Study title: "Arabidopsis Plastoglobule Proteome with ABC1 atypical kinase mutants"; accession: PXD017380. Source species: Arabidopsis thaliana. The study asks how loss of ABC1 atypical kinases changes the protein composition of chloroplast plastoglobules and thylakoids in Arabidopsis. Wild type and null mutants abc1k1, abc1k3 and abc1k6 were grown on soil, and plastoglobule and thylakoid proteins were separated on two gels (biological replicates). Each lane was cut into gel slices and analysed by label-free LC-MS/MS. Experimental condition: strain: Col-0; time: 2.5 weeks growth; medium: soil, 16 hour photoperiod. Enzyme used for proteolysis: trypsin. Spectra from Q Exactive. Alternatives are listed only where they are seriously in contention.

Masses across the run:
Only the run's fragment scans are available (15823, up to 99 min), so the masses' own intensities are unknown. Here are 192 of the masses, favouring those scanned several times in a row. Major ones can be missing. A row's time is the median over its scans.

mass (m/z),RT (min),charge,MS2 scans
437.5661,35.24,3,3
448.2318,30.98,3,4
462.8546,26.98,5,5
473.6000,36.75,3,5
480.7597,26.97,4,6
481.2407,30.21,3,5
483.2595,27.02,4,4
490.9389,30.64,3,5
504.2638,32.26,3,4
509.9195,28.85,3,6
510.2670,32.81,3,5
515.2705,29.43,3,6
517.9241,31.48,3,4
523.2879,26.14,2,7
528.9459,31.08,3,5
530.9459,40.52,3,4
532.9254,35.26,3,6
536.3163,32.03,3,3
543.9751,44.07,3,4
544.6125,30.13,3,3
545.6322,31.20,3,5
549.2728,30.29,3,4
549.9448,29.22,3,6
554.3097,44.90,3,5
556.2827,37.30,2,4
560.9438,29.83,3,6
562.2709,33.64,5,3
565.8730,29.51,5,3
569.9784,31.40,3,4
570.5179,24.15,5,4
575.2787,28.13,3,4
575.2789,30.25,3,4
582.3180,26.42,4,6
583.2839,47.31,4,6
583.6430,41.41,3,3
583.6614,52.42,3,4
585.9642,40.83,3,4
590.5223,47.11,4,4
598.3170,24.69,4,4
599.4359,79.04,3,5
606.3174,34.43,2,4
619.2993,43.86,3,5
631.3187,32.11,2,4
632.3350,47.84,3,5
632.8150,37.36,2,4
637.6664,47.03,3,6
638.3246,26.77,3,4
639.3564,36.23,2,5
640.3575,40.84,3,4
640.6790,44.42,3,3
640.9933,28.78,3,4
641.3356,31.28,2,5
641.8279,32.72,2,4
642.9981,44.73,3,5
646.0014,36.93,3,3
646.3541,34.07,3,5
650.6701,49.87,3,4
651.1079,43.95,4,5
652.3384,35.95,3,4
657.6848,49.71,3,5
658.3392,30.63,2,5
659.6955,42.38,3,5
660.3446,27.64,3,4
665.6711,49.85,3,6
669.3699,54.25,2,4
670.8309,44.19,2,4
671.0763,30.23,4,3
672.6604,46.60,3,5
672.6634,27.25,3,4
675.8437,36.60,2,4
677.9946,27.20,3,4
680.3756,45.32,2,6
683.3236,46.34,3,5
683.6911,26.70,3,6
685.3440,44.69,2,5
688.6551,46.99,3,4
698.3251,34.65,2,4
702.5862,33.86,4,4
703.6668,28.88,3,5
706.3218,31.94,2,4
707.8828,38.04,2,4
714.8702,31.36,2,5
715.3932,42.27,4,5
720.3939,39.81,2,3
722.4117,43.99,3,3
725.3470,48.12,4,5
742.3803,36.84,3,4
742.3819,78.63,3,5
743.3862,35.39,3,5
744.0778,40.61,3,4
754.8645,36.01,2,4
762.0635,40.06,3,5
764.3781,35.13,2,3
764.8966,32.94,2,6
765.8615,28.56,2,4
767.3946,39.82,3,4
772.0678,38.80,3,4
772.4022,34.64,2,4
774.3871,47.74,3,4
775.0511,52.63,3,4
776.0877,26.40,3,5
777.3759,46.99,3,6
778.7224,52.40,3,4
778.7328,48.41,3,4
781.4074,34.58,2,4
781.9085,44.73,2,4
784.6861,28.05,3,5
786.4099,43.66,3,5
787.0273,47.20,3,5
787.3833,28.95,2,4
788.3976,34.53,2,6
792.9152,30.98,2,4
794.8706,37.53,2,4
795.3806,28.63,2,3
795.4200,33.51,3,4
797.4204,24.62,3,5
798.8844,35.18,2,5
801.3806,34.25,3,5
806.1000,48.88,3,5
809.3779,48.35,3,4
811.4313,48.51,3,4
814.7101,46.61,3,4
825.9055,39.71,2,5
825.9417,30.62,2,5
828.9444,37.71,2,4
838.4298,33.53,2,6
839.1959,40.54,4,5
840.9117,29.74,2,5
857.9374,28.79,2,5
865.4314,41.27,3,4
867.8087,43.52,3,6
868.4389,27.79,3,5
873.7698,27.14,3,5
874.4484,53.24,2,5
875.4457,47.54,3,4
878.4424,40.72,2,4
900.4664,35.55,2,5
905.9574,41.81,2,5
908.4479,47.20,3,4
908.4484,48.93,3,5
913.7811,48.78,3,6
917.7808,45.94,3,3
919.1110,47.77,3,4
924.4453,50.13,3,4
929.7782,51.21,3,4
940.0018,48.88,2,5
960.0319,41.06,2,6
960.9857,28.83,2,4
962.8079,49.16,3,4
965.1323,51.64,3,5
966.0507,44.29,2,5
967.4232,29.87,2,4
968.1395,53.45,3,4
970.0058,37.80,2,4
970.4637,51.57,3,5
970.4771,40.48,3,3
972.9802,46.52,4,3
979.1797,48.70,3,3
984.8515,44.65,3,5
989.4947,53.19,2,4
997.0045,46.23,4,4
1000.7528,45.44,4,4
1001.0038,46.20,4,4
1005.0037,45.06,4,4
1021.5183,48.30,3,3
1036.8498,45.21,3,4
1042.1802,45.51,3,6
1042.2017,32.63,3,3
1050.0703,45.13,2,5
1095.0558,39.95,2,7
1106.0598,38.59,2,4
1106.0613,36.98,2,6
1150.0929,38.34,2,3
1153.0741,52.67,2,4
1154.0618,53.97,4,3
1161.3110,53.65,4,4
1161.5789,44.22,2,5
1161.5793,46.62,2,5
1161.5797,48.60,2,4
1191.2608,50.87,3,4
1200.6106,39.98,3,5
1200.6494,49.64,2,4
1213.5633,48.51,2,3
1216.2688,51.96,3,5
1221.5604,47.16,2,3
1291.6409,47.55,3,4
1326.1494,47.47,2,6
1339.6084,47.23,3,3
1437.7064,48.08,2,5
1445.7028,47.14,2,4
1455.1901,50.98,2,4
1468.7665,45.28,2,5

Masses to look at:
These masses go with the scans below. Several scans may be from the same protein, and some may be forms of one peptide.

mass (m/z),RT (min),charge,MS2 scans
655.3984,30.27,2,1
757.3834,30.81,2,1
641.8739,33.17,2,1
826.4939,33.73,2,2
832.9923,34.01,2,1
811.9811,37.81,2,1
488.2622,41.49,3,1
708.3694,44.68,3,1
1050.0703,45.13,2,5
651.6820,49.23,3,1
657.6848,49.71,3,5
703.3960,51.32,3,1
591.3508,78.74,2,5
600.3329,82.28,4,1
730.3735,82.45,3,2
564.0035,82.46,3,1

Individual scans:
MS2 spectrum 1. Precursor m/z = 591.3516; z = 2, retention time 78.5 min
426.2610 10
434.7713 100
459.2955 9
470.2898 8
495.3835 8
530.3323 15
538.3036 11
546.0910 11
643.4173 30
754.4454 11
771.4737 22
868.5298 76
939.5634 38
Ions assigned: 459.2955 = y(4), 530.3323 = y(5), 643.4173 = y(6), 771.4737 = y(7), 868.5298 = y(8), 434.7713 = y(8)++, 939.5634 = y(9), 470.2898 = y(9)++, 754.4454 = y(7)-NH3, 426.2610 = y(8)-NH3++, 538.3036 = int(PQLAQ)
Assignment: LEAPQLAQIAK
Estimated confidence: 99%

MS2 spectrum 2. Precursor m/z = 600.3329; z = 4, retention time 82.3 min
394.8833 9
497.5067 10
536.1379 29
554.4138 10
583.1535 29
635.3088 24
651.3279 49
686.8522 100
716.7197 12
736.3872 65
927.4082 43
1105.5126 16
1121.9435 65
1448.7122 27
Ions assigned: 651.3279 = y(12)++, 686.8522 = y(13)++, 736.3872 = y(14)++
Assignment: VKTVIDASLVAGFTIRYGESGSK
Estimated confidence: 60%

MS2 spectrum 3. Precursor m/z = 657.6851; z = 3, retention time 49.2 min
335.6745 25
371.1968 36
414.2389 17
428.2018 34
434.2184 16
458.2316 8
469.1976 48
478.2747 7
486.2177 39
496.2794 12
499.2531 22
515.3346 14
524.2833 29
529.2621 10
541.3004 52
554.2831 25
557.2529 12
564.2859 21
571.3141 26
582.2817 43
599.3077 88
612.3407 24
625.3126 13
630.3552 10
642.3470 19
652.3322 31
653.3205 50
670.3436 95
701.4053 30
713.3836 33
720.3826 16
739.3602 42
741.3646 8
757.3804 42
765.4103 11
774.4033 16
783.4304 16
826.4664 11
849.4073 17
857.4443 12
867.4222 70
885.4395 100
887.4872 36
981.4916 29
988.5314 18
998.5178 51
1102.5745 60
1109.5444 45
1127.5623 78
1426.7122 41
Ions assigned: 371.1968 = b(3), 486.2177 = b(4), 599.3077 = b(5), 670.3436 = b(6), 757.3804 = b(7), 885.4395 = b(8), 998.5178 = b(9), 1127.5623 = b(10), 1426.7122 = b(13), 414.2389 = y(4)-H2O, 713.3836 = y(7)-H2O, 826.4664 = y(8)-H2O, 469.1976 = b(4)-NH3, 582.2817 = b(5)-NH3, 652.3322 = b(6)-H2O, 653.3205 = b(6)-NH3, 739.3602 = b(7)-H2O, 867.4222 = b(8)-H2O, 981.4916 = b(9)-NH3, 1109.5444 = b(10)-H2O, 571.3141 = a(5), 642.3470 = a(6), 857.4443 = a(8)
Assignment: QLEDIASQLELGEIQLAT
Estimated confidence: 99%

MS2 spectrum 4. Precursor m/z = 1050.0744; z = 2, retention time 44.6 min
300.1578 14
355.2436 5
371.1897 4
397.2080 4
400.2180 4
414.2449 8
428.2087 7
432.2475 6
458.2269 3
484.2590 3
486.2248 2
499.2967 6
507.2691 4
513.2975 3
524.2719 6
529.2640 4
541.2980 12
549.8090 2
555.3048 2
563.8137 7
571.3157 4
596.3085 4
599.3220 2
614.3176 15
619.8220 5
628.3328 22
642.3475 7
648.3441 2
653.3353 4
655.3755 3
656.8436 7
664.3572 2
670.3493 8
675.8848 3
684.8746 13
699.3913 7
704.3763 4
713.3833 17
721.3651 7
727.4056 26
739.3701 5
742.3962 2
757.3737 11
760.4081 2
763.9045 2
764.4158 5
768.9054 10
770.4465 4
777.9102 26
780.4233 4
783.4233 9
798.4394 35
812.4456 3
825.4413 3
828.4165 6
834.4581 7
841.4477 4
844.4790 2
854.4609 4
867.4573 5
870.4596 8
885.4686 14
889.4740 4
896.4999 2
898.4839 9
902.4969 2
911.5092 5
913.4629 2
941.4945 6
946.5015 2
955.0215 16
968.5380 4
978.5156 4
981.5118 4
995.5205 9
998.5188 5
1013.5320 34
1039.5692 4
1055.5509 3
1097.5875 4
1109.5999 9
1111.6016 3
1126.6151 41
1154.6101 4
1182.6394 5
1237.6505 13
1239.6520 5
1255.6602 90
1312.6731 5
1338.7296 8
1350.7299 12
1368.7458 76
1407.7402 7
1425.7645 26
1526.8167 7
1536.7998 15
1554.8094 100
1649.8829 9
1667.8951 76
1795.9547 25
Relative to scan 3, this peptide measures about 128.10 Da heavier. Moved by the same mass: scan 3's b(4) to 614.3176 (b(5) here), b(5) to 727.4056 (b(6) here), b(6) to 798.4394 (b(7) here), b(7) to 885.4686 (b(8) here), b(8) to 1013.5320 (b(9) here).
Ions assigned: 432.2475 = y(4), 844.4790 = y(8), 614.3176 = b(5), 727.4056 = b(6), 798.4394 = b(7), 885.4686 = b(8), 1013.5320 = b(9), 507.2691 = b(9)++, 1126.6151 = b(10), 563.8137 = b(10)++, 1255.6602 = b(11), 628.3328 = b(11)++, 1368.7458 = b(12), 684.8746 = b(12)++, 1425.7645 = b(13), 713.3833 = b(13)++, 1554.8094 = b(14), 777.9102 = b(14)++, 1667.8951 = b(15), 834.4581 = b(15)++, 1795.9547 = b(16), 898.4839 = b(16)++, 955.0215 = b(17)++, 596.3085 = b(5)-H2O, 780.4233 = b(7)-H2O, 867.4573 = b(8)-H2O, 995.5205 = b(9)-H2O, 1109.5999 = b(10)-NH3, 1237.6505 = b(11)-H2O, 619.8220 = b(11)-NH3++, 1350.7299 = b(12)-H2O, 704.3763 = b(13)-H2O++, 1536.7998 = b(14)-H2O, 768.9054 = b(14)-H2O++, 1649.8829 = b(15)-H2O, 825.4413 = b(15)-H2O++, 889.4740 = b(16)-H2O++, 946.5015 = b(17)-NH3++, 770.4465 = a(7), 1526.8167 = a(14), 300.1578 = int(DIA), 400.2180 = int(IASQ), 458.2269 = int(SQLE), 486.2248 = int(QLED)
Assignment: KQLEDIASQLELGEIQLAT
Estimated confidence: 99%

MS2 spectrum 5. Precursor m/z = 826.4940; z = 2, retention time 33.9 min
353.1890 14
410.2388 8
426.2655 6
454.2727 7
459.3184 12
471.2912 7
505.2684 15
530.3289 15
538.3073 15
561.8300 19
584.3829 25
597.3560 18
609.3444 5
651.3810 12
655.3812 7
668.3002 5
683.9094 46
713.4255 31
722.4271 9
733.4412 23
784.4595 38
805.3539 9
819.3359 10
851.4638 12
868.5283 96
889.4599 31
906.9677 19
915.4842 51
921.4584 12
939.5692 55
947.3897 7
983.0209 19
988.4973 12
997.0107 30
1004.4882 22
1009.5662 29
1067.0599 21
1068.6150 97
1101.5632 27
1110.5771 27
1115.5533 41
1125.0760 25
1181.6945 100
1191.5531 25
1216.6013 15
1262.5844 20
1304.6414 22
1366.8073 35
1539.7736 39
Against scan 1, the neutral mass is about 470.28 Da heavier. The peaks in common include that scan's y(5), y(8) and y(9).
Ions assigned: 530.3289 = y(5), 868.5283 = y(8), 939.5692 = y(9), 1068.6150 = y(10), 1181.6945 = y(11), 1366.8073 = y(12), 683.9094 = y(12)++, 733.4412 = y(13)++, 471.2912 = b(4), 584.3829 = b(5), 713.4255 = b(6), 784.4595 = b(7), 1009.5662 = b(9), 561.8300 = b(10)++, 597.3560 = b(11)++, 454.2727 = b(4)-NH3, 410.2388 = int(APQL), 651.3810 = int(PQLAQI)
Assignment: SVVK(cam)LEAPQLAQIAK
Estimated confidence: 90%

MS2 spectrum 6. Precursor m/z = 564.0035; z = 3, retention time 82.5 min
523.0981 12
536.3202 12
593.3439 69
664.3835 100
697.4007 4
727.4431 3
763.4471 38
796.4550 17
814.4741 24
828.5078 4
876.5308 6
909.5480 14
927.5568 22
Ions assigned: 536.3202 = y(4), 593.3439 = y(5), 664.3835 = y(6), 763.4471 = y(7), 876.5308 = y(8), 727.4431 = b(7), 814.4741 = b(8), 927.5568 = b(9), 796.4550 = b(8)-H2O, 909.5480 = b(9)-H2O
Assignment: VKTVIDASLVAGFTIR
Estimated confidence: 90%

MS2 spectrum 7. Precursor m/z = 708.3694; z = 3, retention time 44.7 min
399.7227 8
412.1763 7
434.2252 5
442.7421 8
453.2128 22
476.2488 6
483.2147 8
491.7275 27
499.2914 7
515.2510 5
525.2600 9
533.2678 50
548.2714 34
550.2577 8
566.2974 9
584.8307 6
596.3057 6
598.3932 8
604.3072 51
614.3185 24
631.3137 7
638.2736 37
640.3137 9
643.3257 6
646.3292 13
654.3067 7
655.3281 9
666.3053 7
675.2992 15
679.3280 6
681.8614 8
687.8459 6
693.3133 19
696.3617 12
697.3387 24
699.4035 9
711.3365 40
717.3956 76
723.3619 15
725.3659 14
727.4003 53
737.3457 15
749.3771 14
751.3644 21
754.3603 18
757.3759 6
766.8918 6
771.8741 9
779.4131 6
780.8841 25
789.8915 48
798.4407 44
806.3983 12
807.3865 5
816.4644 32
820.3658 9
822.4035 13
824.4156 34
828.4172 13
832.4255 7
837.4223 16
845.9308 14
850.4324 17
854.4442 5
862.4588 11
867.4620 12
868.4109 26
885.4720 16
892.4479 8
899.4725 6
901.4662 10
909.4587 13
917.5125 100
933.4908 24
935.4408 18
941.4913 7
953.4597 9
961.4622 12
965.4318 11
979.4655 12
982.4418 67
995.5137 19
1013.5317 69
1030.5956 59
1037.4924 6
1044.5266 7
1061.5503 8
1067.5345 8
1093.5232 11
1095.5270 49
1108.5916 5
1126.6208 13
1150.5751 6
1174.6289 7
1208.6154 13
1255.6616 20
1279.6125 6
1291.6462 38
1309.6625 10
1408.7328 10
Relative to scan 4, the neutral mass is about 23.95 Da heavier. Shared peaks include scan 4's b(5), b(6), b(7), b(8), b(9) and b(10). Moved by the same mass, divided by the ion's charge: that scan's b(11) to 1279.6125, b(11)++ to 640.3137, b(13)++ to 725.3659, b(14)++ to 789.8915.
Ions assigned: 499.2914 = b(4), 614.3185 = b(5), 727.4003 = b(6), 798.4407 = b(7), 399.7227 = b(7)++, 885.4720 = b(8), 1013.5317 = b(9), 1126.6208 = b(10), 1279.6125 = b(11), 640.3137 = b(11)++, 725.3659 = b(13)++, 789.8915 = b(14)++, 979.4655 = y(9)-H2O, 596.3057 = b(5)-H2O, 867.4620 = b(8)-H2O, 995.5137 = b(9)-H2O, 631.3137 = b(11)-H2O++, 687.8459 = b(12)-H2O++, 780.8841 = b(14)-H2O++, 837.4223 = b(15)-H2O++, 699.4035 = a(6)
Assignment: KQLEDIASQLELGEIQLAT plus an aluminium ion in place of three protons (+23.958 Da), site not determined
Estimated confidence: 90%

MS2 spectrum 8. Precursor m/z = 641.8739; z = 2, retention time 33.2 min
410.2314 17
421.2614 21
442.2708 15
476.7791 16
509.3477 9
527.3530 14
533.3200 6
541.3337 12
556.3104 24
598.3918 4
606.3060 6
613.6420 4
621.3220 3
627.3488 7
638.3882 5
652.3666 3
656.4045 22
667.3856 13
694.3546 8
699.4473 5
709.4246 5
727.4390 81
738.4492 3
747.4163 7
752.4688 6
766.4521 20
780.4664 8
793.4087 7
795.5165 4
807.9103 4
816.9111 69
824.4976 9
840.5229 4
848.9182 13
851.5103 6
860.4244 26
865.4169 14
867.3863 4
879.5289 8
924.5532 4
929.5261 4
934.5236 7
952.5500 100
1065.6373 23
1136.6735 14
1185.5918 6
Ions assigned: 556.3104 = y(5), 627.3488 = y(6), 527.3530 = b(5), 656.4045 = b(6), 727.4390 = b(7), 824.4976 = b(8), 952.5500 = b(9), 476.7791 = b(9)++, 1065.6373 = b(10), 533.3200 = b(10)++, 1136.6735 = b(11), 509.3477 = b(5)-H2O, 638.3882 = b(6)-H2O, 709.4246 = b(7)-H2O, 699.4473 = a(7), 924.5532 = a(9), 442.2708 = int(KLEA)
Assignment: SVVKLEAPQLAQ
Estimated confidence: 99%

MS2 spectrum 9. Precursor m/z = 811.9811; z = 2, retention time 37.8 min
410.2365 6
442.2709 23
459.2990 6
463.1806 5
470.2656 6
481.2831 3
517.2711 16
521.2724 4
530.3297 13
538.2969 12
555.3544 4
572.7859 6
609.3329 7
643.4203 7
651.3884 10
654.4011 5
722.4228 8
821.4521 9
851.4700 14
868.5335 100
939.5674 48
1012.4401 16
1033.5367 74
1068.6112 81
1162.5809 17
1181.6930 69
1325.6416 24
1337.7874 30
Against scan 5, the neutral mass is about 29.03 Da lighter. Shared peaks include that scan's y(5), y(8), y(9), y(10) and y(11). Shifted by that mass: that scan's b(4) to 442.2709, b(5) to 555.3544, y(12) to 1337.7874.
Ions assigned: 459.2990 = y(4), 530.3297 = y(5), 643.4203 = y(6), 868.5335 = y(8), 939.5674 = y(9), 1068.6112 = y(10), 1181.6930 = y(11), 1337.7874 = y(12), 442.2709 = b(4), 555.3544 = b(5), 470.2656 = int(K(fo)LEA), 651.3884 = int(PQLAQI)
Assignment: SVVK(fo)LEAPQLAQIAK
Estimated confidence: 90%

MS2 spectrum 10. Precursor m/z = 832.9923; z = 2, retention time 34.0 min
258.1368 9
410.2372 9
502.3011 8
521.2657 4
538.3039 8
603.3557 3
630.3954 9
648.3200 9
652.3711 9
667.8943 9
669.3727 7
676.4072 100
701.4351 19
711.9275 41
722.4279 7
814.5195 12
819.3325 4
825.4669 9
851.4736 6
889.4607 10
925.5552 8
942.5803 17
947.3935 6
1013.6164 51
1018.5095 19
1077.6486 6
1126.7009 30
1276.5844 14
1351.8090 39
Relative to scan 1, the neutral mass is about 483.28 Da heavier. Shifted by that mass, divided by the ion's charge: scan 1's y(4) to 942.5803 (y(8) here), y(5) to 1013.6164 (y(9) here), y(6) to 1126.7009 (y(10) here), y(8) to 1351.8090 (y(12) here), y(8)++ to 676.4072 (y(12)++ here).
Ions assigned: 502.3011 = y(4), 630.3954 = y(5), 701.4351 = y(6), 814.5195 = y(7), 942.5803 = y(8), 1013.6164 = y(9), 1126.7009 = y(10), 1351.8090 = y(12), 676.4072 = y(12)++, 711.9275 = y(13)++, 652.3711 = b(6), 851.4736 = b(8), 925.5552 = y(8)-NH3, 667.8943 = y(12)-NH3++, 538.3039 = int(PQLAQ)
Assignment: LEAPQLAQIAKQVQK
Estimated confidence: 99%

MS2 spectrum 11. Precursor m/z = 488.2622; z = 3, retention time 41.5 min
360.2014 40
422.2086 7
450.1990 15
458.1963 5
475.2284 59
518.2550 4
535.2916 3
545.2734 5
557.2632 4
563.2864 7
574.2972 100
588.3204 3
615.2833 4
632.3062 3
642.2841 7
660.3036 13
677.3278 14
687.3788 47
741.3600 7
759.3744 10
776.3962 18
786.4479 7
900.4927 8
Ions assigned: 360.2014 = y(3), 475.2284 = y(4), 574.2972 = y(5), 687.3788 = y(6), 786.4479 = y(7), 900.4927 = y(8), 450.1990 = b(4), 563.2864 = b(5), 677.3278 = b(6), 776.3962 = b(7), 458.1963 = y(4)-NH3, 557.2632 = y(5)-NH3, 545.2734 = b(5)-H2O, 660.3036 = b(6)-NH3, 759.3744 = b(7)-NH3, 535.2916 = a(5)
Assignment: TSNFLNVLVDANR
Estimated confidence: 99%

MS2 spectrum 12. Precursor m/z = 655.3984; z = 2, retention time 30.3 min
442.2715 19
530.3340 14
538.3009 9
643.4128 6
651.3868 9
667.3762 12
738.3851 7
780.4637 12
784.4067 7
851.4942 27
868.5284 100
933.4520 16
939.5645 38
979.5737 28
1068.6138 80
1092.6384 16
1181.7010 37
Relative to scan 1, this peptide measures about 128.09 Da heavier. Shared peaks include scan 1's y(5), y(6), y(8) and y(9).
Ions assigned: 530.3340 = y(5), 643.4128 = y(6), 868.5284 = y(8), 939.5645 = y(9), 1068.6138 = y(10), 1181.7010 = y(11), 442.2715 = b(4), 667.3762 = b(6), 780.4637 = b(7), 851.4942 = b(8), 979.5737 = b(9), 1092.6384 = b(10), 538.3009 = b(10)-NH3++, 651.3868 = int(PQLAQI)
Assignment: KLEAPQLAQIAK
Estimated confidence: 99%

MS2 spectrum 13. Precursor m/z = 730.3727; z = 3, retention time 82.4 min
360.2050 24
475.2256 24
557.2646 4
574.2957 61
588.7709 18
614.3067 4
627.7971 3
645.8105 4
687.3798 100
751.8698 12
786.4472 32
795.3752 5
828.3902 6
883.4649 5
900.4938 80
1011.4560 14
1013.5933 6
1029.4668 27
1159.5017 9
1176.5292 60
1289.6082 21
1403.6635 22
Against scan 11, the neutral mass is about 726.33 Da heavier. Recurring here: scan 11's y(3), y(4), y(5), y(6), y(7) and y(8). Shifted by that mass: that scan's b(4) to 1176.5292 (b(11) here), b(5) to 1289.6082 (b(12) here), b(6) to 1403.6635 (b(13) here).
Ions assigned: 360.2050 = y(3), 475.2256 = y(4), 574.2957 = y(5), 687.3798 = y(6), 786.4472 = y(7), 900.4938 = y(8), 1013.5933 = y(9), 828.3902 = b(8), 1029.4668 = b(10), 1176.5292 = b(11), 588.7709 = b(11)++, 1289.6082 = b(12), 1403.6635 = b(13), 751.8698 = b(14)++, 557.2646 = y(5)-NH3, 883.4649 = y(8)-NH3, 1011.4560 = b(10)-H2O, 1159.5017 = b(11)-NH3
Assignment: SSSLQSHTSNFLNVLVDANR
Estimated confidence: 90%

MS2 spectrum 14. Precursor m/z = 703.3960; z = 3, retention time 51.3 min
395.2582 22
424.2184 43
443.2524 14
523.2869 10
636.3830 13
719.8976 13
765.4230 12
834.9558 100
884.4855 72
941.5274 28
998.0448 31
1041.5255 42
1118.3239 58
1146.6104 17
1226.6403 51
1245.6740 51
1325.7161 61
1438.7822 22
Ions assigned: 424.2184 = y(3), 523.2869 = y(4), 636.3830 = y(5), 765.4230 = y(6), 1041.5255 = y(8), 1226.6403 = y(9), 1325.7161 = y(10), 1438.7822 = y(11), 719.8976 = y(11)++, 834.9558 = y(13)++, 884.4855 = y(14)++, 998.0448 = y(16)++, 443.2524 = int(IVTE)
Assignment: INIVTEIVK(cam)EFELVYNK
Estimated confidence: 90%

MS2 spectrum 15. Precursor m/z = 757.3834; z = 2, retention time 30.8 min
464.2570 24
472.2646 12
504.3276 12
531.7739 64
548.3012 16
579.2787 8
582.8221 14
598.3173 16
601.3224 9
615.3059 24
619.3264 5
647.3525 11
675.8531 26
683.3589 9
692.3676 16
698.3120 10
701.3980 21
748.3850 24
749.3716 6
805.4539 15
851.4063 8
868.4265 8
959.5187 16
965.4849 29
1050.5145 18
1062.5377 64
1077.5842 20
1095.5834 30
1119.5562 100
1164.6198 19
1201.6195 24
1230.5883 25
Ions assigned: 464.2570 = y(4), 579.2787 = y(5), 692.3676 = y(6), 805.4539 = y(7), 1077.5842 = y(10), 1164.6198 = y(11), 582.8221 = y(11)++, 647.3525 = y(12)++, 675.8531 = y(13)++, 1050.5145 = b(10), 748.3850 = p-H2O++
Assignment: YGESGSKLIDMSVK
Estimated confidence: 99%

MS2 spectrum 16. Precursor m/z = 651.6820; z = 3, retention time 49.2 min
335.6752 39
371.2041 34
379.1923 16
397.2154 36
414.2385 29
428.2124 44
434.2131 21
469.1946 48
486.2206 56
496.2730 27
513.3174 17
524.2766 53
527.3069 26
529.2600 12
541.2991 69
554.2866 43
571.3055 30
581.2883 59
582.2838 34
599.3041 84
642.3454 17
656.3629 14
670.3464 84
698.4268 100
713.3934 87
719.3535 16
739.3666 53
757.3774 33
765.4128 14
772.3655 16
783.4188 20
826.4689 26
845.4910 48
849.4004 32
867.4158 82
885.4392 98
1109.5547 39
Ions assigned: 414.2385 = y(4), 656.3629 = y(6), 713.3934 = y(7), 826.4689 = y(8), 486.2206 = b(4), 599.3041 = b(5), 670.3464 = b(6), 757.3774 = b(7), 885.4392 = b(8), 397.2154 = y(4)-NH3, 469.1946 = b(4)-NH3, 581.2883 = b(5)-H2O, 582.2838 = b(5)-NH3, 739.3666 = b(7)-H2O, 867.4158 = b(8)-H2O, 1109.5547 = b(10)-H2O, 642.3454 = a(6)
Assignment: QLEDIASQLELGEIQLAT(-h2o)
Estimated confidence: 35%
Not ruled out: QLEDIASQLELGE(-h2o)IQLAT 35%; QLEDIASQLE(-h2o)LGEIQLAT 15%
Positional isomers that this scan does not fully resolve.

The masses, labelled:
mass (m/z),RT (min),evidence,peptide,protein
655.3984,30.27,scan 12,KLEAPQLAQIAK,ATPD
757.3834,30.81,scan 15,YGESGSKLIDMSVK,ATPD
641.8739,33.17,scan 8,SVVKLEAPQLAQ,ATPD
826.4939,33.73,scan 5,SVVK(cam)LEAPQLAQIAK,ATPD
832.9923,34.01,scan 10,LEAPQLAQIAKQVQK,ATPD
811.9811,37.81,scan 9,SVVK(fo)LEAPQLAQIAK,ATPD
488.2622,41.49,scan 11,TSNFLNVLVDANR,ATPD
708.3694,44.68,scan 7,"KQLEDIASQLELGEIQLAT and an aluminium ion in place of three protons (+23.958 Da), position not fixed by the fragments",ATPD
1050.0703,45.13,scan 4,KQLEDIASQLELGEIQLAT,ATPD
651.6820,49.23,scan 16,QLEDIASQLELGEIQLAT(-h2o) (site uncertain),ATPD
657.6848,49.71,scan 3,QLEDIASQLELGEIQLAT,ATPD
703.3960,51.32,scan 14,INIVTEIVK(cam)EFELVYNK,ATPD
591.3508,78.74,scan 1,LEAPQLAQIAK,ATPD
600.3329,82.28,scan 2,VKTVIDASLVAGFTIRYGESGSK (uncertain),"ATPD, if the peptide is right"
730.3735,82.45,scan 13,SSSLQSHTSNFLNVLVDANR,ATPD
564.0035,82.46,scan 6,VKTVIDASLVAGFTIR,ATPD

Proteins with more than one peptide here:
- Scans 1, 3, 4, 5, 6, 7, 8, 9, 10, 11, 12, 13, 14, 15 and 16: 12 peptides of ATP synthase subunit delta, chloroplastic (ATPD, Q9SSS9). These scans cover residues 112-148, 159-177 and 186-234 of its 234 residues. Scan 2 may belong here too.